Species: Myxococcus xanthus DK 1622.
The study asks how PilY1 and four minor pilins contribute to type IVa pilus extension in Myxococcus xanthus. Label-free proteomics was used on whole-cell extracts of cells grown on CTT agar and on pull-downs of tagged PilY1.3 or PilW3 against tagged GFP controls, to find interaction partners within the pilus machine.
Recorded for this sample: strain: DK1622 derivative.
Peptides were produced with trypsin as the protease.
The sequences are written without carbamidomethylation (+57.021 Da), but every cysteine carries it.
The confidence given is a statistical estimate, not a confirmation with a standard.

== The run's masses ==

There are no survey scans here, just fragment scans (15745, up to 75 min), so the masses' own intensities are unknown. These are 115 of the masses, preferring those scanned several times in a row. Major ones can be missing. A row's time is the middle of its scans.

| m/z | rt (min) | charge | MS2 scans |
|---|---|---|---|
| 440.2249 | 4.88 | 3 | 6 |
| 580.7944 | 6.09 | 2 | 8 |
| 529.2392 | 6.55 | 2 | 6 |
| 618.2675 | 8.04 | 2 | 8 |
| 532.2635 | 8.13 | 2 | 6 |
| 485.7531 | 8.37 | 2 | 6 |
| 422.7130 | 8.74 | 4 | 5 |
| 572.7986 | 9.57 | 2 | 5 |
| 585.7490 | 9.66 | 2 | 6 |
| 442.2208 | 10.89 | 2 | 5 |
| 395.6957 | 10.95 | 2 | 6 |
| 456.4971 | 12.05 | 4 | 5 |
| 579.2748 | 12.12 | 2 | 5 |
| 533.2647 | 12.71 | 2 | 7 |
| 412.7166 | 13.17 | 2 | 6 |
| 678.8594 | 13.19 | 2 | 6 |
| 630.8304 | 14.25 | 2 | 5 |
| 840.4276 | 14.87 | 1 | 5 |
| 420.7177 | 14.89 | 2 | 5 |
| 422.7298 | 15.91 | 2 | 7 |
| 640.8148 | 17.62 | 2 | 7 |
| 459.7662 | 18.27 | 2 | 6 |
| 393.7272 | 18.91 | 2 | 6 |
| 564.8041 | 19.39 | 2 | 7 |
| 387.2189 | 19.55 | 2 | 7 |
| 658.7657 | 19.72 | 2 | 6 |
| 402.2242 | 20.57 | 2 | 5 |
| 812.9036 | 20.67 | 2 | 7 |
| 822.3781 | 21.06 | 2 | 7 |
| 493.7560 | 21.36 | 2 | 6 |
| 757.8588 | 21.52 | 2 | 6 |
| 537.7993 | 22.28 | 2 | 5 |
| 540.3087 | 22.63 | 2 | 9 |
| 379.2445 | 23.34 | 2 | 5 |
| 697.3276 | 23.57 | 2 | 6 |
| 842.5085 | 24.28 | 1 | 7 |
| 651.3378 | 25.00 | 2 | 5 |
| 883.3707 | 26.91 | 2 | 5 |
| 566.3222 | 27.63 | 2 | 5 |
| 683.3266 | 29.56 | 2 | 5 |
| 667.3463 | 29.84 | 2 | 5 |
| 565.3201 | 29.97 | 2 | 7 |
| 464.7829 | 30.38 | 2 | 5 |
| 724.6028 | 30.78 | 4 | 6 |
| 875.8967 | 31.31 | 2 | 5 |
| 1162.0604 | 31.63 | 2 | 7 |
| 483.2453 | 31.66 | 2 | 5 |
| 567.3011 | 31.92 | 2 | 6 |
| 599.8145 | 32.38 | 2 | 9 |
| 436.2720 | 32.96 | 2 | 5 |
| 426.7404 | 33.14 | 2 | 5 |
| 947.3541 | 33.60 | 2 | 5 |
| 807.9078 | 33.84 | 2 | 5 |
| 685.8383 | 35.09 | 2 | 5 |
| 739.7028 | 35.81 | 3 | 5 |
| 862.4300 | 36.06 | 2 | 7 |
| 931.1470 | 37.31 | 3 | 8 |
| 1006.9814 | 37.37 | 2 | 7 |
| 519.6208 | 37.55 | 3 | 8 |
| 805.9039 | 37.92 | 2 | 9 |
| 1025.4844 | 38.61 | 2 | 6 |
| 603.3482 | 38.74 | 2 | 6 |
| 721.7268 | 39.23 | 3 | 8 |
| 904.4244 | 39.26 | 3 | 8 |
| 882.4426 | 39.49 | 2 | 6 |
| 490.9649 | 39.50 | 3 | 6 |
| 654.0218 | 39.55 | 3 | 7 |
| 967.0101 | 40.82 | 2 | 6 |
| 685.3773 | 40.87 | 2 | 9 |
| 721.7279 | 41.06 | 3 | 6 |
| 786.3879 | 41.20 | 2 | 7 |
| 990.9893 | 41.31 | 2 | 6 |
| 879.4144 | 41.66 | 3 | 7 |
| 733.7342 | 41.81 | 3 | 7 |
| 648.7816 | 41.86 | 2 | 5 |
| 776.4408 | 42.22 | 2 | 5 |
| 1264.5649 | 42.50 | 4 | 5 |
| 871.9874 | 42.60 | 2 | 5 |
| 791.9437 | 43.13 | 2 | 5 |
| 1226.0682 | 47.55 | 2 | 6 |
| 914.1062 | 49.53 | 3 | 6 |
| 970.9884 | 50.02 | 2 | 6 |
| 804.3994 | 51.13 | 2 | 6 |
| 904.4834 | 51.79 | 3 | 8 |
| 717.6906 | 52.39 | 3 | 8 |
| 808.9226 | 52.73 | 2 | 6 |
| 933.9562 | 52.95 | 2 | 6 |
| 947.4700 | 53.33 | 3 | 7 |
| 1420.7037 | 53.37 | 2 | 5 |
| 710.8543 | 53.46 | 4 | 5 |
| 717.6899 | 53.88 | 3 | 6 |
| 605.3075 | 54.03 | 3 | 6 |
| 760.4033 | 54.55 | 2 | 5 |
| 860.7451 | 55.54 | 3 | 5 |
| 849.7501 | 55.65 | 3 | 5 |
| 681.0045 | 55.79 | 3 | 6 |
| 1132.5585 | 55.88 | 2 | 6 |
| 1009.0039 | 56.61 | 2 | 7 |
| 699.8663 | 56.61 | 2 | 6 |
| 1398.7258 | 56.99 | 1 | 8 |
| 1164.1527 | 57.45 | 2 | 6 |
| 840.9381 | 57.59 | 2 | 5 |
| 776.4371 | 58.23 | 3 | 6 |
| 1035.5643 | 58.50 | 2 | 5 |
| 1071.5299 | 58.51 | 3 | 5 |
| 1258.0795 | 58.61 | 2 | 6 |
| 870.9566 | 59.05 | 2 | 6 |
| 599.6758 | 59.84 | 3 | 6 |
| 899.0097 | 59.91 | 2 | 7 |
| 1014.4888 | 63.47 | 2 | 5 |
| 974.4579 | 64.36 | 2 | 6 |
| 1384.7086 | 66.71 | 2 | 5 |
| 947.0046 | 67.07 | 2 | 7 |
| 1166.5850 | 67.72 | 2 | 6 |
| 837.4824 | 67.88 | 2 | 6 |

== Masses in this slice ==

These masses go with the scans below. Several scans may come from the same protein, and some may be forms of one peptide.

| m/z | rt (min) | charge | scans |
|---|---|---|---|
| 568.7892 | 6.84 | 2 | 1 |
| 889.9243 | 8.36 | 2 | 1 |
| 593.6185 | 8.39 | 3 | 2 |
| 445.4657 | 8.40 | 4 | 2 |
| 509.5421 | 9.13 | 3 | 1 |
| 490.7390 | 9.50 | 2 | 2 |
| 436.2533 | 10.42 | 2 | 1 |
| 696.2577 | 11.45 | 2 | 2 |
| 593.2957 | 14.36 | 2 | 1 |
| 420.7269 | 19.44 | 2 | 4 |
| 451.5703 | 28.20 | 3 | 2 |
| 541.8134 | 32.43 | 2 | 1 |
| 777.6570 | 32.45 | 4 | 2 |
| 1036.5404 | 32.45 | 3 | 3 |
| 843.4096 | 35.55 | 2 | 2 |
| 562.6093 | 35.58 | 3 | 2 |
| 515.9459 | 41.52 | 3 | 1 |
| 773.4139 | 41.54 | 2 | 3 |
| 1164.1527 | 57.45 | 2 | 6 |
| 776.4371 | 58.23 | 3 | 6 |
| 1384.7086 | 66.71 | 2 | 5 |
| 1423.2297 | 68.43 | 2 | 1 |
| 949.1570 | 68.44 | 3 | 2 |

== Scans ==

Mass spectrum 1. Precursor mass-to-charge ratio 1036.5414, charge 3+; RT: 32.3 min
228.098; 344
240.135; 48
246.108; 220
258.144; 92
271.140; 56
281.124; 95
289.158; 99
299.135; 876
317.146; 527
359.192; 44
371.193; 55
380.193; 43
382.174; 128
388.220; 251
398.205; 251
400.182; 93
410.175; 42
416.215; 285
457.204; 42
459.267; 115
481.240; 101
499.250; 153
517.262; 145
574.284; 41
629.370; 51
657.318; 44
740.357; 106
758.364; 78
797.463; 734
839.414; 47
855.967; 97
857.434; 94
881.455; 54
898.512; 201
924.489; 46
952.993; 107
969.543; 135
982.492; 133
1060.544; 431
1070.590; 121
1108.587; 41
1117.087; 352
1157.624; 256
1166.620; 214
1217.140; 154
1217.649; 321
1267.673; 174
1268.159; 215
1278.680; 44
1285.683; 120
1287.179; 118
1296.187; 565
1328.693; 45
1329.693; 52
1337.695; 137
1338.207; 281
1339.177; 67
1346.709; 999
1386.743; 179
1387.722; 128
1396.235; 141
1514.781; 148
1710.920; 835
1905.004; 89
Sequence: SASAVTGTTVISQGHPVQTQSTATPAGLAVNR, probability 0.99
From: Lipoprotein (MXAN_7199, Q1CWB1)
Annotation: 1346.709 [y27++] | 299.135 [b4-H2O+] | 1710.920 [y17+] | 797.463 [y8+] | 1296.187 [y26++] | 317.146 [b4+] | 1060.544 [y21++] | 1117.087 [y22++] | 228.098 [b3-H2O+] | 1217.649 [y24++ isotope] | 416.215 [b5+] | 1338.207 [y27-NH3++] | 1157.624 [y12+] | 398.205 [b5-H2O+] | 388.220 [a5+] | 246.108 [b3+] | 1166.620 [y23++] | 898.512 [y9+] | 1386.743 [y14+] | 1267.673 [y25++] | 1217.140 [y24++] | 499.250 [b6-H2O+] | 1514.781 [y15+] | 517.262 [b6+] | 1396.235 [y28++] | 1337.695 [y27-H2O++] | 969.543 [y10+] | 1387.722 [y28-NH3++] | 1070.590 [y11+] | 1285.683 [y13+] | 1287.179 [y26-H2O++] | 459.267 [y4+] | 952.993 [y19++] | 289.158 [y2+] | 855.967 [y17++] | 857.434 [b10-H2O+] | 258.144 [internal-SAV] | 1905.004 [y19+] | 758.364 [b9-H2O+] | 371.193 [internal-TATP] | 629.370 [y6+] | 240.135 [internal-SAV-H2O] | 924.489 [y18++] | 359.192 [internal-SAVT] | 657.318 [b8-H2O+] | 410.175 [internal-SQGH] | 574.284 [b7+] | 1108.587 [y22-NH3++]

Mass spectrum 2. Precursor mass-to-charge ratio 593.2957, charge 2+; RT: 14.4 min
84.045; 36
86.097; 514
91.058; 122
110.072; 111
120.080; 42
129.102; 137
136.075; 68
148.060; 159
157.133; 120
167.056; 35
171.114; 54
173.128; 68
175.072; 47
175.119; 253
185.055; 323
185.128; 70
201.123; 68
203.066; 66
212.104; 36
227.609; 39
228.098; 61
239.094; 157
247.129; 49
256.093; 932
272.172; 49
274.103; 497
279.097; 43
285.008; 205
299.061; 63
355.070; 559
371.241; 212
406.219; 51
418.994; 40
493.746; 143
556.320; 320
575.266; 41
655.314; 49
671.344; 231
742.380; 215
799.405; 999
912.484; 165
Sequence: DSALGADGQPVR, probability 0.99
From: Oxidoreductase, short chain dehydrogenase/reductase family (MXAN_0817, Q1DE43)
Annotation: 799.405 [y8+] | 256.093 [b3-H2O+] | 86.097 [imm. L/I] | 274.103 [b3+] | 185.055 [b2-H2O+] | 556.320 [y5+] | 175.119 [y1+] | 671.344 [y6+] | 742.380 [y7+] | 371.241 [y3+] | 912.484 [y9+] | 157.133 [internal-AL-CO] | 185.128 [internal-AL] | 203.066 [b2+] | 171.114 [internal-LG] | 175.072 [a2+] | 84.045 [imm. Q-NH3]

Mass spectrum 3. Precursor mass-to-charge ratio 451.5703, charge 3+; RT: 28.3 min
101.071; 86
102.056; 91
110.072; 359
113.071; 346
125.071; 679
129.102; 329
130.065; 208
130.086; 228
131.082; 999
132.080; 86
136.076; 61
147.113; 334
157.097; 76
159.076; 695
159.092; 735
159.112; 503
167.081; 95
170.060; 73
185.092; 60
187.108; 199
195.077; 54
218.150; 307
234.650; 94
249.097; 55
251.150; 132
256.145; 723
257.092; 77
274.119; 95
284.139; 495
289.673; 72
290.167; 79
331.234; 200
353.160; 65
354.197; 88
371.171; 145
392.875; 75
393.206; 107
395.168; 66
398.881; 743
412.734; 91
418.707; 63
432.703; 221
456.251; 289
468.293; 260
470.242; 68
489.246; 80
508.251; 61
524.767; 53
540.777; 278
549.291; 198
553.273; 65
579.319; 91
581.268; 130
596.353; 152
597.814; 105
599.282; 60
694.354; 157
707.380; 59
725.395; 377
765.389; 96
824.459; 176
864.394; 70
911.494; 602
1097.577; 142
Sequence: ASPWSVEQHLAK, probability 0.99
From: Lipoprotein (MXAN_7089, Q1CWM1)
Annotation: 131.082 [a2+] | 398.881 [y10+++] | 159.092 [imm. W] | 256.145 [internal-PW-CO] | 159.076 [b2+] | 911.494 [y8+] | 159.112 [internal-SV-CO] | 284.139 [internal-PW] | 725.395 [y6+] | 110.072 [imm. H] | 147.113 [y1+] | 129.102 [y1-H2O+] | 218.150 [y2+] | 456.251 [y8++] | 540.777 [y9-NH3++] | 468.293 [y4+] | 130.086 [y1-NH3+] | 331.234 [y3+] | 187.108 [internal-SV] | 549.291 [y9++] | 824.459 [y7+] | 596.353 [y5+] | 371.171 [internal-SPW] | 1097.577 [y9+] | 251.150 [internal-HL] | 597.814 [y10++] | 167.081 [internal-SP-H2O] | 274.119 [internal-WS] | 234.650 [y4++] | 579.319 [y5-NH3+] | 102.056 [imm. E] | 412.734 [y7++] | 354.197 [y6-H2O++] | 101.071 [imm. Q] | 290.167 [y5-NH3++] | 157.097 [internal-SP-CO] | 470.242 [internal-PWSV] | 395.168 [internal-EQH] | 353.160 [internal-SPW-H2O] | 508.251 [internal-EQHL] | 185.092 [internal-SP] | 599.282 [internal-PWSVE] | 707.380 [y6-H2O+]

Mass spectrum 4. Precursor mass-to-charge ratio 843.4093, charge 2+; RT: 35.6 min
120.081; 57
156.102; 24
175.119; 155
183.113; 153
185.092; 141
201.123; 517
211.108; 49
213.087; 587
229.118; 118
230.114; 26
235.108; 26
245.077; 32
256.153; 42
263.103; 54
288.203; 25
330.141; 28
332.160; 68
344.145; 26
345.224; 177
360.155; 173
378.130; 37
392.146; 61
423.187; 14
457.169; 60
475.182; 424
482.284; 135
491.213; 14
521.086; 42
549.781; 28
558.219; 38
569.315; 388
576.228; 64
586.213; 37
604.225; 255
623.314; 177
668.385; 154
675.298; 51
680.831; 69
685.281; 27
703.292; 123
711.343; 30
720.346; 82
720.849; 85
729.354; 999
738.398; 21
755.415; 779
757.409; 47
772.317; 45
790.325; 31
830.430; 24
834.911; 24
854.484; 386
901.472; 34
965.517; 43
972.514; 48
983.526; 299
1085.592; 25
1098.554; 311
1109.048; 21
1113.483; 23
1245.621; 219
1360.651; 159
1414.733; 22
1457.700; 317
Sequence: EVPDFDEVSVSHGIR, probability 0.99
From: Lipoprotein (MXAN_0022, Q1DGB8)
Annotation: 729.354 [y13++] | 755.415 [y7+] | 213.087 [internal-PD] | 201.123 [a2+] | 475.182 [internal-PDFD] | 569.315 [y5+] | 854.484 [y8+] | 1457.700 [y13+] | 1098.554 [y10+] | 983.526 [y9+] | 604.225 [internal-PDFDE] | 1245.621 [y11+] | 345.224 [y3+] | 623.314 [y11++] | 360.155 [internal-PDF] | 1360.651 [y12+] | 175.119 [y1+] | 668.385 [y6+] | 185.092 [internal-PD-CO] | 482.284 [y4+] | 703.292 [b6+] | 229.118 [b2+] | 720.849 [y13-H2O++ isotope] | 720.346 [y13-H2O++] | 680.831 [y12++] | 392.146 [internal-FDE] | 120.081 [imm. F] | 263.103 [internal-DF] | 675.298 [a6+] | 211.108 [b2-H2O+] | 965.517 [y9-H2O+] | 378.130 [internal-DFD] | 245.077 [internal-DE] | 549.781 [y10++] | 685.281 [b6-H2O+] | 235.108 [internal-DF-CO] | 344.145 [internal-DEV] | 288.203 [y2+] | 491.213 [internal-FDEV] | 423.187 [b4-H2O+]

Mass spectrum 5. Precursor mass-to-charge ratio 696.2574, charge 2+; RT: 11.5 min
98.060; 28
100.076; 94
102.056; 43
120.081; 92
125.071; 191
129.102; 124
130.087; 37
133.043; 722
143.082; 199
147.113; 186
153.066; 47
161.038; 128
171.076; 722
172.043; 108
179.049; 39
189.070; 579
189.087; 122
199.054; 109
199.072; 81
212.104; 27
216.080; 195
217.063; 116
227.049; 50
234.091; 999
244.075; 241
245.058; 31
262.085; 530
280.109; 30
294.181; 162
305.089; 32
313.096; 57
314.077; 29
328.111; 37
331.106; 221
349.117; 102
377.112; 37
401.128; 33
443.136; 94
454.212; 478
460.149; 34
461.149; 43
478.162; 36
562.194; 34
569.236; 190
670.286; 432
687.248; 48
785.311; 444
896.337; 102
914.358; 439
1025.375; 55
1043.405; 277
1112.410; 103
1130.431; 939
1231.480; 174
Sequence: CTSEEDTDCFK, probability 0.99
From: Lipoprotein (MXAN_7089, Q1CWM1)
Annotation: 234.091 [a2+] | 1130.431 [y9+] | 171.076 [internal-TS-H2O] | 133.043 [a1+] | 262.085 [b2+] | 454.212 [y3+] | 785.311 [y6+] | 914.358 [y7+] | 670.286 [y5+] | 1043.405 [y8+] | 244.075 [b2-H2O+] | 331.106 [b3-H2O+] | 569.236 [y4+] | 147.113 [y1+] | 1231.480 [y10+] | 294.181 [y2+] | 129.102 [y1-H2O+] | 189.087 [internal-TS] | 1112.410 [y9-H2O+] | 896.337 [y7-H2O+] | 349.117 [b3+] | 120.081 [imm. F] | 687.248 [precursor-H2O++] | 102.056 [imm. E] | 461.149 [internal-SEED] | 130.087 [y1-NH3+] | 377.112 [internal-TDC] | 478.162 [b4+] | 460.149 [b4-H2O+]

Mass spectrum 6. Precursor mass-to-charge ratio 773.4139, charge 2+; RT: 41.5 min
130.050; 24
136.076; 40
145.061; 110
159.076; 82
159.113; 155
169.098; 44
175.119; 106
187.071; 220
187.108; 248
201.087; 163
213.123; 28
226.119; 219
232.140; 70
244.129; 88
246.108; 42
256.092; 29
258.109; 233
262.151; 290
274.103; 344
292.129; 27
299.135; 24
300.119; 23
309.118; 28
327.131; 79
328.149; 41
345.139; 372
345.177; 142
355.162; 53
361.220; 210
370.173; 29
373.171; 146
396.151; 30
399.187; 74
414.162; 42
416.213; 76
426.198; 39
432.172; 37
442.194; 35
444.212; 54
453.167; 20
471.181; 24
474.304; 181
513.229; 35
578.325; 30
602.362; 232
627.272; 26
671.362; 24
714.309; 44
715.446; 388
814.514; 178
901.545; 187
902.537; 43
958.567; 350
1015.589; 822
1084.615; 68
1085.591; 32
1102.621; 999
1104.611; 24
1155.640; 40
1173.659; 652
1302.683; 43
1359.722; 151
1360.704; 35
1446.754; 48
Sequence: VSGEASGGSVLQLVSR, probability 0.99
From: Lipoprotein (MXAN_0022, Q1DGB8)
Annotation: 1102.621 [y11+] | 1015.589 [y10+] | 1173.659 [y12+] | 715.446 [y6+] | 345.139 [internal-SGEA] | 958.567 [y9+] | 274.103 [internal-SGE] | 262.151 [y2+] | 187.108 [b2+] | 258.109 [internal-GEA] | 602.362 [y5+] | 187.071 [internal-GE] | 226.119 [b3-H2O+] | 361.220 [y3+] | 901.545 [y8+] | 474.304 [y4+] | 814.514 [y7+] | 201.087 [internal-EA] | 159.113 [a2+] | 1359.722 [y14+] | 373.171 [b4+] | 345.177 [a4+] | 145.061 [internal-SG] | 175.119 [y1+] | 244.129 [b3+] | 159.076 [internal-AS] | 416.213 [a5+] | 1084.615 [y11-H2O+] | 444.212 [b5+] | 355.162 [b4-H2O+] | 1446.754 [y15+] | 169.098 [b2-H2O+] | 714.309 [b9-H2O+] | 1155.640 [y12-H2O+] | 426.198 [b5-H2O+] | 513.229 [b6-H2O+] | 1085.591 [y11-NH3+] | 578.325 [y12-H2O++] | 256.092 [internal-SGE-H2O] | 627.272 [b8-H2O+] | 671.362 [y14-H2O++]

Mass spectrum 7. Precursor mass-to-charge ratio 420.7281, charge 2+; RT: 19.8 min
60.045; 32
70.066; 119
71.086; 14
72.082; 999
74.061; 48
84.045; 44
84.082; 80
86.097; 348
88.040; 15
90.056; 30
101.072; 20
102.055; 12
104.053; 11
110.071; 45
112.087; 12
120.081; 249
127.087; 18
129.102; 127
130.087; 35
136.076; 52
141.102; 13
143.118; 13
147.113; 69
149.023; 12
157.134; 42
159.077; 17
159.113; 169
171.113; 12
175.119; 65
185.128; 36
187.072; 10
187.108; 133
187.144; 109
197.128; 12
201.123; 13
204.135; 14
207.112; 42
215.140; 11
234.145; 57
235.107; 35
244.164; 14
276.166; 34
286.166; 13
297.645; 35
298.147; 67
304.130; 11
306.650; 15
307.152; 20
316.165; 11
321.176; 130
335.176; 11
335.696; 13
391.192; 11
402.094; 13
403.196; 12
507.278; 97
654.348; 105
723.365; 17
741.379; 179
Sequence: VSFSVSSK, probability 0.99
From: Lipoprotein (MXAN_7199, Q1CWB1)
Annotation: 72.082 [imm. V] | 120.081 [imm. F] | 741.379 [y7+] | 159.113 [a2+] | 187.108 [b2+] | 321.176 [y3+] | 129.102 [y1-H2O+] | 654.348 [y6+] | 507.278 [y5+] | 84.082 [imm. K-NH3] | 147.113 [y1+] | 234.145 [y2+] | 207.112 [internal-SF-CO] | 130.087 [y1-NH3+] | 235.107 [internal-SF] | 60.045 [imm. S] | 723.365 [y7-H2O+] | 403.196 [b4-H2O+] | 316.165 [b3-H2O+]

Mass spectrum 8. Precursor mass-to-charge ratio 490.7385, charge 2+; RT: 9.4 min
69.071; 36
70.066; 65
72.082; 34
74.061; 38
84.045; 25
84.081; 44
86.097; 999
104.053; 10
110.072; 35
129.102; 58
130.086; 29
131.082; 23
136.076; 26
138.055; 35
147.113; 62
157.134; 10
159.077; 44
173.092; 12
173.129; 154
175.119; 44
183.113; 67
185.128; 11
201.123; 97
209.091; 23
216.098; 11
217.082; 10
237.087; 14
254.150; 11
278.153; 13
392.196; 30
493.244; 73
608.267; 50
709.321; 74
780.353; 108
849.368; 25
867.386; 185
Sequence: ISATDTNMK, probability 0.99
From: Lipoprotein (MXAN_7199, Q1CWB1)
Annotation: 86.097 [imm. L/I] | 867.386 [y8+] | 173.129 [a2+] | 780.353 [y7+] | 201.123 [b2+] | 709.321 [y6+] | 493.244 [y4+] | 183.113 [b2-H2O+] | 147.113 [y1+] | 129.102 [y1-H2O+] | 608.267 [y5+] | 159.077 [internal-SA] | 84.081 [imm. K-NH3] | 74.061 [imm. T] | 392.196 [y3+] | 130.086 [y1-NH3+] | 849.368 [y8-H2O+] | 131.082 [internal-SA-CO] | 278.153 [y2+] | 173.092 [internal-AT] | 254.150 [b3-H2O+] | 216.098 [internal-TN] | 217.082 [internal-TD] | 104.053 [imm. M]

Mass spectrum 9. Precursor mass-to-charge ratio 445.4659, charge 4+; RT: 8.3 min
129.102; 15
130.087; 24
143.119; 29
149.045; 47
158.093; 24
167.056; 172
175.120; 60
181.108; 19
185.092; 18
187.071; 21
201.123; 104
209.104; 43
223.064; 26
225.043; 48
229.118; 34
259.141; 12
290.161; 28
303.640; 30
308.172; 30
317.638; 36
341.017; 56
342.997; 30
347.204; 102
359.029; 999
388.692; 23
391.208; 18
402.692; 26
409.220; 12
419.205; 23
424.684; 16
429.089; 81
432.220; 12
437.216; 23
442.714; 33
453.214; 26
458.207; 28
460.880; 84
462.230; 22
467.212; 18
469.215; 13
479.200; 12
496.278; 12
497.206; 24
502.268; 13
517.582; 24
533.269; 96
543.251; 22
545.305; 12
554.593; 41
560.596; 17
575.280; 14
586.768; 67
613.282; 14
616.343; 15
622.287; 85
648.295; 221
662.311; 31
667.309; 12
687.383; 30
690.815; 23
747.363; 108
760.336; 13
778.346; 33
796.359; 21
Sequence: VEGIHASGGSHVDADATR, probability 0.99
From: Lipoprotein (MXAN_0022, Q1DGB8)
Annotation: 648.295 [y6+] | 747.363 [y7+] | 201.123 [a2+] | 347.204 [y3+] | 533.269 [y5+] | 622.287 [y13++] | 460.880 [y14+++] | 586.768 [y12++] | 175.120 [y1+] | 229.118 [b2+] | 442.714 [y8++] | 308.172 [internal-GIH] | 158.093 [y1-NH3+] | 517.582 [y16+++] | 690.815 [y14++] | 437.216 [internal-EGIH] | 462.230 [y4+] | 543.251 [y11++] | 560.596 [y17+++] | 613.282 [y13-H2O++] | 259.141 [y2-NH3+] | 409.220 [internal-IHAS]

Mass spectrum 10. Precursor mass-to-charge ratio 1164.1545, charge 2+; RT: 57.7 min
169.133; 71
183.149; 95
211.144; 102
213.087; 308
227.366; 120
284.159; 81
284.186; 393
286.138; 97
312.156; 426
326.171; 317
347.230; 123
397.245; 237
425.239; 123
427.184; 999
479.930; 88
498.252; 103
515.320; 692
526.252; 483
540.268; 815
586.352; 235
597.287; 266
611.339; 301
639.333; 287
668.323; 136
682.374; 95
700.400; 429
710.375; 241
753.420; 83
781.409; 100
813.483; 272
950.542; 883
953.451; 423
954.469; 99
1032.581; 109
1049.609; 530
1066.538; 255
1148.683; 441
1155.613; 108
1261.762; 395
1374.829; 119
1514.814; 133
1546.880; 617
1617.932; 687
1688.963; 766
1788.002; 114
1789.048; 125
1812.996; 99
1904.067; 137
Sequence: LPDVDVAAGDIIVVHINAPATVK, probability 0.99
From: Lipoprotein (MXAN_7199, Q1CWB1)
Annotation: 427.184 [internal-PDVD] | 950.542 [y9+] | 540.268 [b5+] | 1688.963 [y17+] | 515.320 [y5+] | 1617.932 [y16+] | 1546.880 [y15+] | 1049.609 [y10+] | 526.252 [internal-PDVDV] | 1148.683 [y11+] | 700.400 [y7+] | 312.156 [internal-PDV] | 953.451 [b10+] | 1261.762 [y12+] | 326.171 [b3+] | 213.087 [internal-PD] | 611.339 [a6+] | 639.333 [b6+] | 813.483 [y8+] | 597.287 [internal-PDVDVA] | 1066.538 [b11+] | 710.375 [b7+] | 397.245 [a4+] | 586.352 [y6+] | 1514.814 [b15+] | 425.239 [b4+] | 347.230 [y3+] | 1374.829 [y13+] | 1032.581 [y10-NH3+] | 211.144 [b2+] | 781.409 [b8+] | 1812.996 [b18+] | 286.138 [internal-DVA] | 682.374 [a7+] | 183.149 [a2+]

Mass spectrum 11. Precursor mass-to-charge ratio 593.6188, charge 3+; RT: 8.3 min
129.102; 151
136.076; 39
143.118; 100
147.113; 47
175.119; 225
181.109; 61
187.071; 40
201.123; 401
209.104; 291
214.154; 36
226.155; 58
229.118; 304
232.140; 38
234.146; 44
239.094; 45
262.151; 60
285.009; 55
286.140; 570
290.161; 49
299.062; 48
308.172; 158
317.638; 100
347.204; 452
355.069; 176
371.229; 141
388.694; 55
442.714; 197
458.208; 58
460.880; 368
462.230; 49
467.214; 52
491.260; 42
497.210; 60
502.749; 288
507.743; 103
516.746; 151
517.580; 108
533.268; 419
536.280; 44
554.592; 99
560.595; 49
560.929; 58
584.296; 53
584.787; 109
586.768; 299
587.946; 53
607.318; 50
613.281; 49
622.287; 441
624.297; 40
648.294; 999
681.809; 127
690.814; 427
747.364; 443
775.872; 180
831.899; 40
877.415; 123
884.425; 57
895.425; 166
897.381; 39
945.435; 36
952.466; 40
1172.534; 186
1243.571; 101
Same neutral mass as scan 9, in a different charge state and at about the same time. The peaks in common include scan 9's y6+, y7+, y8++, y12++, y13++, y14++, y16+++ and y17+++.
Sequence: VEGIHASGGSHVDADATR, probability 0.99
From: Lipoprotein (MXAN_0022, Q1DGB8)
Annotation: 648.294 [y6+] | 286.140 [b3+] | 347.204 [y3+] | 747.364 [y7+] | 622.287 [y13++] | 690.814 [y14++] | 533.268 [y5+] | 201.123 [a2+] | 229.118 [b2+] | 586.768 [y12++] | 209.104 [internal-HA] | 175.119 [y1+] | 442.714 [y8++] | 1172.534 [y12+] | 775.872 [y16++] | 895.425 [b10+] | 308.172 [internal-GIH] | 516.746 [b11++] | 681.809 [y14-H2O++] | 877.415 [b10-H2O+] | 517.580 [y16+++] | 507.743 [b11-H2O++] | 1243.571 [y13+] | 181.109 [internal-HA-CO] | 560.929 [y17+++ isotope] | 884.425 [y8+] | 587.946 [precursor-NH3+++] | 607.318 [b6+] | 613.281 [y13-H2O++] | 462.230 [y4+] | 560.595 [y17+++] | 536.280 [b5+] | 187.071 [internal-EG]

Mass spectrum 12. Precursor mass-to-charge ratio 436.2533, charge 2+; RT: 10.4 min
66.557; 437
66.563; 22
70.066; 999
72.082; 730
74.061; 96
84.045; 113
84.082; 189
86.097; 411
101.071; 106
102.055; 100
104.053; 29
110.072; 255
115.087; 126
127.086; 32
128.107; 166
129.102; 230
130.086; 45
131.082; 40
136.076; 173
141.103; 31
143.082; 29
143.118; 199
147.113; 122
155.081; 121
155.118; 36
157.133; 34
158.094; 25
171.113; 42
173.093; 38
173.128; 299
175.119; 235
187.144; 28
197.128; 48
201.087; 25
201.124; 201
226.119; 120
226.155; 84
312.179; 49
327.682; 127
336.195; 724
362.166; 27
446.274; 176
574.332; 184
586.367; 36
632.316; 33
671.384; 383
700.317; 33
Sequence: VTPQGTLR, probability 0.55 or another sequence or form, probability 0.45
Annotation: 70.066 [imm. P] | 72.082 [imm. V] | 336.195 [y6++] | 86.097 [imm. L/I] | 671.384 [y6+] | 173.128 [a2+] | 175.119 [y1+] | 201.124 [b2+] | 574.332 [y5+] | 446.274 [y4+] | 327.682 [y6-NH3++] | 226.119 [internal-PQ] | 84.045 [imm. Q-NH3] | 101.071 [imm. Q] | 74.061 [imm. T] | 158.094 [y1-NH3+]

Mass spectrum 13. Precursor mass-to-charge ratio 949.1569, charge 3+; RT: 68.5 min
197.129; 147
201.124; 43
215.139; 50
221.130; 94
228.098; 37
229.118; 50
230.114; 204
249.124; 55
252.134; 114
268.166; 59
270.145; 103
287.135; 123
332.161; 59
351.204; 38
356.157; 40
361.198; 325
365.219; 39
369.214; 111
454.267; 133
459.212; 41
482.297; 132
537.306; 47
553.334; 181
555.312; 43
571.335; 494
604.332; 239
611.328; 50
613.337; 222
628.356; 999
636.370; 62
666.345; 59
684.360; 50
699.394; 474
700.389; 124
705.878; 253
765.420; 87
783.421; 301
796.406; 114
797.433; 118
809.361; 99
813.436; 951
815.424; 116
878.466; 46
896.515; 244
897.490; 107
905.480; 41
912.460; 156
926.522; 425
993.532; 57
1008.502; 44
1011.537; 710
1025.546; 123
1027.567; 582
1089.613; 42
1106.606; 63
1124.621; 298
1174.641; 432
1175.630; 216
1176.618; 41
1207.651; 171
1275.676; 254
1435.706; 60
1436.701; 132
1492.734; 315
Sequence: VPATLATELDITQGCTFTLNAGPIWR, probability 0.98
From: Lipoprotein (MXAN_7199, Q1CWB1)
Annotation: 628.356 [y5+] | 813.436 [y7+] | 1011.537 [b10+] | 1027.567 [y9+] | 571.335 [y4+] | 699.394 [y6+] | 1174.641 [y10+] | 926.522 [y8+] | 361.198 [y2+] | 1492.734 [y13+] | 783.421 [b8+] | 1124.621 [b11+] | 1275.676 [y11+] | 896.515 [b9+] | 230.114 [internal-TQ] | 553.334 [b6+] | 1207.651 [b12-H2O+] | 197.129 [b2+] | 454.267 [internal-PATLA] | 482.297 [b5+] | 287.135 [internal-TQG] | 252.134 [internal-PAT-H2O] | 796.406 [y7-NH3+] | 369.214 [b4+] | 270.145 [internal-PAT] | 221.130 [internal-TF-CO] | 765.420 [b8-H2O+] | 1106.606 [b11-H2O+] | 636.370 [b7-H2O+] | 1435.706 [y12+] | 268.166 [b3+] | 993.532 [b10-H2O+] | 249.124 [internal-TF] | 611.328 [y5-NH3+] | 229.118 [internal-LD] | 215.139 [internal-TL] | 555.312 [internal-PATLAT] | 201.124 [internal-LD-CO] | 459.212 [internal-TELD] | 351.204 [b4-H2O+]

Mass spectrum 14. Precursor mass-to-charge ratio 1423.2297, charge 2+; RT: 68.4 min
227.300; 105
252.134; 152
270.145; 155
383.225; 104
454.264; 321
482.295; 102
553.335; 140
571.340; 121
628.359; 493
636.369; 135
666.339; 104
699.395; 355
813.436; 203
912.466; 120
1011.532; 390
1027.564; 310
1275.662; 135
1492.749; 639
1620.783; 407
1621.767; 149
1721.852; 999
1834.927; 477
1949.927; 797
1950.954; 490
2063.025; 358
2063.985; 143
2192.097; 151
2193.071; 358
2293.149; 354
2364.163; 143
Same neutral mass as scan 13, at another charge and at about the same time. Recurring here: that scan's b10+, y4+, y5+, y6+, y7+, y9+, y11+ and y13+.
Sequence: VPATLATELDITQGCTFTLNAGPIWR, probability 0.99
From: Lipoprotein (MXAN_7199, Q1CWB1)
Annotation: 1721.852 [y15+] | 1949.927 [y17+] | 1492.749 [y13+] | 628.359 [y5+] | 1834.927 [y16+] | 1620.783 [y14+] | 1011.532 [b10+] | 2063.025 [y18+] | 699.395 [y6+] | 2293.149 [y20+] | 454.264 [internal-PATLA] | 1027.564 [y9+] | 813.436 [y7+] | 270.145 [internal-PAT] | 252.134 [internal-PAT-H2O] | 2192.097 [y19+] | 2364.163 [y21+] | 553.335 [b6+] | 1275.662 [y11+] | 636.369 [b7-H2O+] | 571.340 [y4+] | 482.295 [b5+]

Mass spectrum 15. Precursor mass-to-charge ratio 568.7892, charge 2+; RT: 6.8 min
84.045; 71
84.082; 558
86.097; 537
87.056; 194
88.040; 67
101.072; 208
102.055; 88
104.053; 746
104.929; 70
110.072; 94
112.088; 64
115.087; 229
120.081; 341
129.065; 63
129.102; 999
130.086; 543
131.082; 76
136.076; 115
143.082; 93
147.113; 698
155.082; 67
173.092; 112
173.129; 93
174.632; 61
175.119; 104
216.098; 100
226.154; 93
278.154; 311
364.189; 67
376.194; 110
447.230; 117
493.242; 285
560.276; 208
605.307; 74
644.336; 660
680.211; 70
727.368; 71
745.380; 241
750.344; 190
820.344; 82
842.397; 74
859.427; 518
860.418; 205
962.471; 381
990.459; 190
Compared with scan 8, this peptide measures about 156.10 Da heavier. The peaks in common include scan 8's y1+, y2+ and y4+.
Sequence: RISATDTNMK, probability 0.90
From: Lipoprotein (MXAN_7199, Q1CWB1)
Annotation: 129.102 [y1-H2O+] | 104.053 [imm. M] | 147.113 [y1+] | 644.336 [b6+] | 84.082 [imm. K-NH3] | 130.086 [y1-NH3+] | 86.097 [imm. L/I] | 859.427 [b8+] | 962.471 [y9-H2O+] | 278.154 [y2+] | 493.242 [y4+] | 745.380 [b7+] | 560.276 [precursor-NH3++] | 87.056 [imm. N] | 990.459 [b9+] | 173.092 [internal-AT] | 216.098 [internal-TN] | 842.397 [b8-NH3+] | 727.368 [b7-H2O+] | 88.040 [imm. D] | 155.082 [internal-AT-H2O] | 364.189 [b7-H2O++] | 112.088 [imm. R-NH3]

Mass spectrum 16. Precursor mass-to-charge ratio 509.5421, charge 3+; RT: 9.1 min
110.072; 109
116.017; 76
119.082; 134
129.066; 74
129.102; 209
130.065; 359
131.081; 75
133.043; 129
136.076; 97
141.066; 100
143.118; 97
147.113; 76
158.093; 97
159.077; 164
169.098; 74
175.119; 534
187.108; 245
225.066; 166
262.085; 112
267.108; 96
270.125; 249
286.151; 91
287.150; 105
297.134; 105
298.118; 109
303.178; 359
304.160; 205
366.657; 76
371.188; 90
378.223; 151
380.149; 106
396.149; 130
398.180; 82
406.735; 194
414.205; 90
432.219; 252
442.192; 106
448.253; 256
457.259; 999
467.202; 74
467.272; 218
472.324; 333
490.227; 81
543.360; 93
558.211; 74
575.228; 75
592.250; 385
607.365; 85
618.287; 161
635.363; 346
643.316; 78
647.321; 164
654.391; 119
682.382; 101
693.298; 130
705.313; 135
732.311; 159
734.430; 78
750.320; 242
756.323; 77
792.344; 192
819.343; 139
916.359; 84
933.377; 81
Sequence: QWTCNSGTCEQR, probability 0.99
From: Lipoprotein (MXAN_7199, Q1CWB1)
Annotation: 175.119 [y1+] | 592.250 [y4+] | 303.178 [y2+] | 432.219 [y3+] | 750.320 [y6+] | 732.311 [y6-H2O+] | 819.343 [y7-H2O+] | 693.298 [y5+] | 133.043 [imm. C(cam)] | 298.118 [b2-NH3+] | 287.150 [a2+] | 297.134 [b2-H2O+] | 158.093 [y1-NH3+] | 286.151 [y2-NH3+] | 414.205 [y3-H2O+] | 398.180 [b3-H2O+] | 933.377 [y8-H2O+] | 366.657 [y6-H2O++] | 575.228 [y4-NH3+] | 558.211 [b4-H2O+]
Likely also present: ARPAAPAVSSGAADER, 3+, precursor 509.26. Ions: 304.160 [y2+] | 467.272 [b5+] | 490.227 [y4+] | 618.287 [y6+] | 635.363 [b7+] | 705.313 [y7+] | 734.430 [b8+] | 792.344 [y8+]

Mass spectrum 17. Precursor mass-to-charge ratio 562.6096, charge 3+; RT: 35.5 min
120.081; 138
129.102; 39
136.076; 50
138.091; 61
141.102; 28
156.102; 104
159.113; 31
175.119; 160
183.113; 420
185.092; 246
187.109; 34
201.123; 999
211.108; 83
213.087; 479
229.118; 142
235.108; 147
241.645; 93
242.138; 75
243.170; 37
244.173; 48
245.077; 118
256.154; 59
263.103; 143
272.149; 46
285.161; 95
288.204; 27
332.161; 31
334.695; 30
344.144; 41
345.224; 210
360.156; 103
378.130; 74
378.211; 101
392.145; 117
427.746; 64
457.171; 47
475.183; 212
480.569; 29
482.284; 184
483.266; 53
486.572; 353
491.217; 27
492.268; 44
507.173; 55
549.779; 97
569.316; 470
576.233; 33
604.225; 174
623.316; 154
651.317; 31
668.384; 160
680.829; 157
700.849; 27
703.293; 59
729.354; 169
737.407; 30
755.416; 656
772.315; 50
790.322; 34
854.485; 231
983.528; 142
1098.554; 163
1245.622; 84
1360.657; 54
The same neutral mass as scan 4, in a different charge state and at about the same time. The peaks in common include scan 4's y9+, y10+, y10++, y11+, y11++, y12+, y12++ and y13++.
Sequence: EVPDFDEVSVSHGIR, probability 0.99
From: Lipoprotein (MXAN_0022, Q1DGB8)
Annotation: 201.123 [a2+] | 755.416 [y7+] | 213.087 [internal-PD] | 569.316 [y5+] | 486.572 [y13+++] | 185.092 [internal-PD-CO] | 854.485 [y8+] | 475.183 [internal-PDFD] | 345.224 [y3+] | 482.284 [y4+] | 604.225 [internal-PDFDE] | 729.354 [y13++] | 1098.554 [y10+] | 175.119 [y1+] | 668.384 [y6+] | 680.829 [y12++] | 623.316 [y11++] | 235.108 [internal-DF-CO] | 263.103 [internal-DF] | 229.118 [b2+] | 983.528 [y9+] | 120.081 [imm. F] | 245.077 [internal-DE] | 392.145 [internal-FDE] | 360.156 [internal-PDF] | 378.211 [y7++] | 549.779 [y10++] | 285.161 [y5++] | 241.645 [y4++] | 1245.622 [y11+] | 211.108 [b2-H2O+] | 378.130 [internal-DFD] | 427.746 [y8++] | 703.293 [b6+] | 507.173 [internal-DFDE] | 1360.657 [y12+] | 483.266 [y9-H2O++] | 492.268 [y9++] | 344.144 [internal-DEV] | 187.109 [internal-VS] | 159.113 [internal-VS-CO] | 737.407 [y7-H2O+] | 334.695 [y6++] | 491.217 [internal-FDEV] | 288.204 [y2+]

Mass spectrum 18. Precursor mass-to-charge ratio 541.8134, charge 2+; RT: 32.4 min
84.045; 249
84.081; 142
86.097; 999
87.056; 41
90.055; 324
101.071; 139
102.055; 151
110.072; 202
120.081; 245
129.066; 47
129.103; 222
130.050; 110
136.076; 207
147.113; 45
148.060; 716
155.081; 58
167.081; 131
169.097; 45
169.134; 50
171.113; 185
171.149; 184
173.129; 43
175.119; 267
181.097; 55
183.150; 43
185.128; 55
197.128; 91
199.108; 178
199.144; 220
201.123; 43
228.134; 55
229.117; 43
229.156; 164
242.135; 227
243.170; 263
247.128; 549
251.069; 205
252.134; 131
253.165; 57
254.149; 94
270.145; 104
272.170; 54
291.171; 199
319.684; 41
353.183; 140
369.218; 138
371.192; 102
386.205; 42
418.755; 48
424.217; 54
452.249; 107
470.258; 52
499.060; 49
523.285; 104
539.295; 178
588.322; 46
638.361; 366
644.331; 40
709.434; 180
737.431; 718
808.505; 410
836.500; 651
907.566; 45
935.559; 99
Sequence: LRPGDVVVVE, probability 0.99
From: Polysaccharide biosynthesis/export protein (MXAN_7417, Q1CVQ0)
Annotation: 86.097 [imm. L/I] | 737.431 [b7+] | 148.060 [y1+] | 836.500 [b8+] | 247.128 [y2+] | 808.505 [a8+] | 638.361 [b6+] | 84.045 [imm. E-H2O] | 199.144 [internal-VV] | 171.149 [internal-VV-CO] | 709.434 [a7+] | 539.295 [b5+] | 102.055 [imm. E] | 369.218 [b7++] | 130.050 [y1-H2O+] | 371.192 [internal-GDVV] | 935.559 [b9+] | 155.081 [internal-PG] | 253.165 [b2-NH3+] | 418.755 [b8++] | 907.566 [a9+] | 229.117 [y2-H2O+] | 319.684 [b6++]

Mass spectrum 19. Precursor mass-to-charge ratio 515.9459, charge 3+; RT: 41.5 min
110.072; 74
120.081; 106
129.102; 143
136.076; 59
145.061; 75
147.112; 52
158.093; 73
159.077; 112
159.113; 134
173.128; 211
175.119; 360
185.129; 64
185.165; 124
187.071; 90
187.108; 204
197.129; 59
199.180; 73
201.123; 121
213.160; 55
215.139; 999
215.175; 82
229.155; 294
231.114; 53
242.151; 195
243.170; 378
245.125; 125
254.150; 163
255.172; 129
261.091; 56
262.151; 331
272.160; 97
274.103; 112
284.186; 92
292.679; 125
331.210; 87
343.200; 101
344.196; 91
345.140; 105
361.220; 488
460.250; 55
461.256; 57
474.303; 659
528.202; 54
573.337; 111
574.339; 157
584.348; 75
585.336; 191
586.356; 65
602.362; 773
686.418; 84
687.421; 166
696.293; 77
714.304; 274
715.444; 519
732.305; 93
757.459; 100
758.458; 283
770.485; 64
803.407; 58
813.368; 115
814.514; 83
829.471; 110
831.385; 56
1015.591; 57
Same neutral mass as scan 6, at another charge and at about the same time. Shared peaks include scan 6's y1+, y2+, y3+, y4+, y5+, y6+, y7+ and y10+.
Sequence: VSGEASGGSVLQLVSR, probability 0.99
From: Lipoprotein (MXAN_0022, Q1DGB8)
Annotation: 602.362 [y5+] | 474.303 [y4+] | 715.444 [y6+] | 361.220 [y3+] | 175.119 [y1+] | 262.151 [y2+] | 714.304 [b9-H2O+] | 187.108 [b2+] | 242.151 [internal-LQ] | 585.336 [y5-NH3+] | 159.113 [a2+] | 245.125 [y2-NH3+] | 292.679 [y5-H2O++] | 185.165 [internal-VL-CO] | 813.368 [b10-H2O+] | 274.103 [internal-SGE] | 159.077 [internal-AS] | 345.140 [internal-SGEA] | 344.196 [y3-NH3+] | 187.071 [internal-GE] | 814.514 [y7+] | 584.348 [y5-H2O+] | 145.061 [internal-SG] | 158.093 [y1-NH3+] | 1015.591 [y10+] | 831.385 [b10+] | 213.160 [internal-VL]

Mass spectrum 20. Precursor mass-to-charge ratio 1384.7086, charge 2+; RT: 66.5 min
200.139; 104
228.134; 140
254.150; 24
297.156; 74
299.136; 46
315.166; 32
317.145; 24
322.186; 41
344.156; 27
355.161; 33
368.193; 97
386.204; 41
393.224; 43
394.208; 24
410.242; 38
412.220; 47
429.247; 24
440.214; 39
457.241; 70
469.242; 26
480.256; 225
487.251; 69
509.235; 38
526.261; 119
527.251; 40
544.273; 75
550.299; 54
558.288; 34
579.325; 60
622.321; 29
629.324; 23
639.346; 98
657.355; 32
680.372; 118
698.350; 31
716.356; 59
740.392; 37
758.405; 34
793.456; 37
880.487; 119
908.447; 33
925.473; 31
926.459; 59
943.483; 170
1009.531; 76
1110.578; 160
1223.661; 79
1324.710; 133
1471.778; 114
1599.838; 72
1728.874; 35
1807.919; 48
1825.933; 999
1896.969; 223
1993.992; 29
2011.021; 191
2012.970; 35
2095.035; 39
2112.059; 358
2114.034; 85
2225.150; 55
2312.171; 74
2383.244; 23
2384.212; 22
Sequence: NISAASITNAPEQFTLTESLTVSAFR, probability 0.99
From: Lipoprotein (MXAN_7199, Q1CWB1)
Annotation: 1825.933 [y16+] | 2112.059 [y19+] | 480.256 [y4+] | 1896.969 [y17+] | 2011.021 [y18+] | 943.483 [b10+] | 1110.578 [y10+] | 228.134 [b2+] | 1324.710 [y12+] | 526.261 [b6-H2O+] | 880.487 [y8+] | 680.372 [y6+] | 1471.778 [y13+] | 200.139 [a2+] | 639.346 [b7-H2O+] | 368.193 [b4-H2O+] | 1223.661 [y11+] | 1009.531 [y9+] | 544.273 [b6+] | 2312.171 [y21+] | 297.156 [b3-H2O+] | 1599.838 [y14+] | 457.241 [b5+] | 579.325 [y5+] | 926.459 [b10-NH3+] | 716.356 [internal-PEQFTL] | 2225.150 [y20+] | 1807.919 [y16-H2O+] | 393.224 [y3+] | 322.186 [y2+] | 386.204 [b4+] | 527.251 [b6-NH3+] | 2095.035 [y19-NH3+] | 440.214 [b5-NH3+] | 740.392 [b8-H2O+] | 793.456 [y7+] | 1728.874 [y15+] | 758.405 [b8+] | 355.161 [internal-PEQ] | 657.355 [b7+] | 315.166 [b3+] | 925.473 [b10-H2O+] | 1993.992 [y18-NH3+] | 429.247 [a5+] | 317.145 [internal-SAAS]

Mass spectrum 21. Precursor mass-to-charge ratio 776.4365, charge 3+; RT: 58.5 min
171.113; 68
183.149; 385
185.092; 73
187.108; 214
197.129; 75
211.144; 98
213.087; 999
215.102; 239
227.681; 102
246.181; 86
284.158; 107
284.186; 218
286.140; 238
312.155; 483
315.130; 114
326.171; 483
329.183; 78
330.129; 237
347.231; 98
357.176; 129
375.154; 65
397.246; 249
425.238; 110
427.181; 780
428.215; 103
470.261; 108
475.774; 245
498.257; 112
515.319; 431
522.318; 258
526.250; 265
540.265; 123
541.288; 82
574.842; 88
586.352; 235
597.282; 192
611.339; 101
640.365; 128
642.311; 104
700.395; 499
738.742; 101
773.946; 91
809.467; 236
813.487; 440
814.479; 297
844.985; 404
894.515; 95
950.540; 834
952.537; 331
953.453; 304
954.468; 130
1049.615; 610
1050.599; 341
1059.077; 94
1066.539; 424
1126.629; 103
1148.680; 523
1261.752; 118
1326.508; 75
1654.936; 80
Same neutral mass as scan 10, at another charge. Shared peaks include scan 10's y5+, y6+, y7+, y8+, y9+, y10+, y11+ and y12+.
Sequence: LPDVDVAAGDIIVVHINAPATVK, probability 0.99
From: Lipoprotein (MXAN_7199, Q1CWB1)
Annotation: 213.087 [internal-PD] | 950.540 [y9+] | 427.181 [internal-PDVD] | 1049.615 [y10+] | 1148.680 [y11+] | 700.395 [y7+] | 326.171 [b3+] | 312.155 [internal-PDV] | 813.487 [y8+] | 515.319 [y5+] | 1066.539 [b11+] | 844.985 [y17++] | 183.149 [a2+] | 953.453 [b10+] | 526.250 [internal-PDVDV] | 397.246 [a4+] | 475.774 [y9++] | 215.102 [internal-DV] | 286.140 [internal-DVA] | 330.129 [internal-DVD] | 809.467 [y16++] | 586.352 [y6+] | 187.108 [internal-DV-CO] | 597.282 [internal-PDVDVA] | 357.176 [internal-DVAA] | 540.265 [b5+] | 1261.752 [y12+] | 315.130 [internal-AAGD] | 425.238 [b4+] | 738.742 [y22+++] | 211.144 [b2+] | 347.231 [y3+] | 894.515 [y18++] | 1059.077 [y21++] | 773.946 [y15++] | 574.842 [y11++] | 246.181 [y2+] | 185.092 [internal-PD-CO] | 171.113 [internal-VA]

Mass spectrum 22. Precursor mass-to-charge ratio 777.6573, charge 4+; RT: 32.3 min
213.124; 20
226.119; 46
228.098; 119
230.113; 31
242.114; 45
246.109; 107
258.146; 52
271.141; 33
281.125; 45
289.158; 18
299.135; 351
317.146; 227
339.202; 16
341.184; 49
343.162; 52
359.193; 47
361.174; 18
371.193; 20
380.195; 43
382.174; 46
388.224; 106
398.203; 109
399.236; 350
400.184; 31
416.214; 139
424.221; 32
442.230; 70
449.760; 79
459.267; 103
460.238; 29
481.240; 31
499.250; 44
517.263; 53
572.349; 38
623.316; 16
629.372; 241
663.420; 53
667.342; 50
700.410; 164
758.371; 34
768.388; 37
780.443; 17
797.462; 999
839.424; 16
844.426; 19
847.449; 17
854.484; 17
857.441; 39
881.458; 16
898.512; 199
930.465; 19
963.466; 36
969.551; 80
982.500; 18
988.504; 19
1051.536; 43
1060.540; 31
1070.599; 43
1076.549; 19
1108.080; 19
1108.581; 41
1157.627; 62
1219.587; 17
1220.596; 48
The same neutral mass as scan 1, at another charge and at about the same time. The peaks in common include that scan's y4+, y6+, y8+, y9+, y10+, y11+, y12+ and y21++.
Sequence: SASAVTGTTVISQGHPVQTQSTATPAGLAVNR, probability 0.99
From: Lipoprotein (MXAN_7199, Q1CWB1)
Annotation: 797.462 [y8+] | 299.135 [b4-H2O+] | 399.236 [y8++] | 629.372 [y6+] | 317.146 [b4+] | 898.512 [y9+] | 700.410 [y7+] | 416.214 [b5+] | 228.098 [b3-H2O+] | 398.203 [b5-H2O+] | 246.109 [b3+] | 388.224 [y3+] | 459.267 [y4+] | 969.551 [y10+] | 449.760 [y9++] | 1157.627 [y12+] | 517.263 [b6+] | 258.146 [internal-SAV] | 341.184 [internal-ATPA] | 359.193 [internal-SAVT] | 226.119 [internal-PAG] | 499.250 [b6-H2O+] | 1070.599 [y11+] | 1051.536 [y21-H2O++] | 1108.581 [y22-NH3++] | 857.441 [b10-H2O+] | 572.349 [y5+] | 758.371 [b9-H2O+] | 1060.540 [y21++] | 230.113 [internal-QT] | 371.193 [internal-TATP] | 1108.080 [y22-H2O++] | 361.174 [internal-TGTT] | 289.158 [y2+] | 780.443 [y8-NH3+] | 847.449 [y17-NH3++] | 339.202 [internal-PAGL]

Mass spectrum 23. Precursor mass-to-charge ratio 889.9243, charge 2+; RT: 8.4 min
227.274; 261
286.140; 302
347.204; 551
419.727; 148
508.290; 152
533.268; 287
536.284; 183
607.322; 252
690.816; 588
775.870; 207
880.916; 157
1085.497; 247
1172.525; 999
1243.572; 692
The same neutral mass as scan 9, in a different charge state and at about the same time. The peaks in common include scan 9's y3+, y5+ and y14++.
Sequence: VEGIHASGGSHVDADATR, probability 0.90
From: Lipoprotein (MXAN_0022, Q1DGB8)
Annotation: 1172.525 [y12+] | 1243.572 [y13+] | 690.816 [y14++] | 347.204 [y3+] | 286.140 [b3+] | 533.268 [y5+] | 607.322 [b6+] | 1085.497 [y11+] | 775.870 [y16++] | 536.284 [b5+] | 880.916 [precursor-H2O++] | 508.290 [a5+]

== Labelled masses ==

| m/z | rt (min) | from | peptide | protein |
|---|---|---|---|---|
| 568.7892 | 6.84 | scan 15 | RISATDTNMK | Lipoprotein (Q1CWB1) |
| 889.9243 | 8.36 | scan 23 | VEGIHASGGSHVDADATR | Lipoprotein (Q1DGB8) |
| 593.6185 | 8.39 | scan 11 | VEGIHASGGSHVDADATR | Lipoprotein (Q1DGB8) |
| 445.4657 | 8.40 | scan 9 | VEGIHASGGSHVDADATR | Lipoprotein (Q1DGB8) |
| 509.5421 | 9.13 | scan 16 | QWTCNSGTCEQR | Lipoprotein (Q1CWB1) |
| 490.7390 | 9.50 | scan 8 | ISATDTNMK | Lipoprotein (Q1CWB1) |
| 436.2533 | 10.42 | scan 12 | VTPQGTLR (uncertain) | - |
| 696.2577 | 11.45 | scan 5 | CTSEEDTDCFK | Lipoprotein (Q1CWM1) |
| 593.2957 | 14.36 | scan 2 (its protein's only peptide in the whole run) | DSALGADGQPVR | Oxidoreductase, short chain dehydrogenase/reductase family (Q1DE43) (rests on one peptide) |
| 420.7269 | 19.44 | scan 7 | VSFSVSSK | Lipoprotein (Q1CWB1) |
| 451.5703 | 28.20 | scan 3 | ASPWSVEQHLAK | Lipoprotein (Q1CWM1) |
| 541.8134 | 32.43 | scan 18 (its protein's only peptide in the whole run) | LRPGDVVVVE | Polysaccharide biosynthesis/export protein (Q1CVQ0) (rests on one peptide) |
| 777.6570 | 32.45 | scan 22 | SASAVTGTTVISQGHPVQTQSTATPAGLAVNR | Lipoprotein (Q1CWB1) |
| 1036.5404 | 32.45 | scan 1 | SASAVTGTTVISQGHPVQTQSTATPAGLAVNR | Lipoprotein (Q1CWB1) |
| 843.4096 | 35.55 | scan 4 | EVPDFDEVSVSHGIR | Lipoprotein (Q1DGB8) |
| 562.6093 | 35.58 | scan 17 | EVPDFDEVSVSHGIR | Lipoprotein (Q1DGB8) |
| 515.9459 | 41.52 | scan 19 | VSGEASGGSVLQLVSR | Lipoprotein (Q1DGB8) |
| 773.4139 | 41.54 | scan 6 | VSGEASGGSVLQLVSR | Lipoprotein (Q1DGB8) |
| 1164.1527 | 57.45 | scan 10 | LPDVDVAAGDIIVVHINAPATVK | Lipoprotein (Q1CWB1) |
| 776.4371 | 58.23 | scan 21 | LPDVDVAAGDIIVVHINAPATVK | Lipoprotein (Q1CWB1) |
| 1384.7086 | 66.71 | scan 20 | NISAASITNAPEQFTLTESLTVSAFR | Lipoprotein (Q1CWB1) |
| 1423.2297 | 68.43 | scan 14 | VPATLATELDITQGCTFTLNAGPIWR | Lipoprotein (Q1CWB1) |
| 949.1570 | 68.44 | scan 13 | VPATLATELDITQGCTFTLNAGPIWR | Lipoprotein (Q1CWB1) |

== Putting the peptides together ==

- Scans 1, 7, 8, 10, 13, 14, 15, 16, 20, 21 and 22: 8 peptides of Lipoprotein (MXAN_7199, Q1CWB1). These scans cover residues 44-55, 188-195, 203-234, 292-317, 360-385, 482-504 and 625-634 of its 649 residues.
- Scans 3 and 5: 2 peptides of Lipoprotein (MXAN_7089, Q1CWM1). These scans cover residues 51-62 and 168-178 of its 206 residues.
- Scans 4, 6, 9, 11, 17, 19 and 23: 3 peptides of Lipoprotein (MXAN_0022, Q1DGB8). These scans cover residues 52-66, 123-140 and 222-237 of its 255 residues.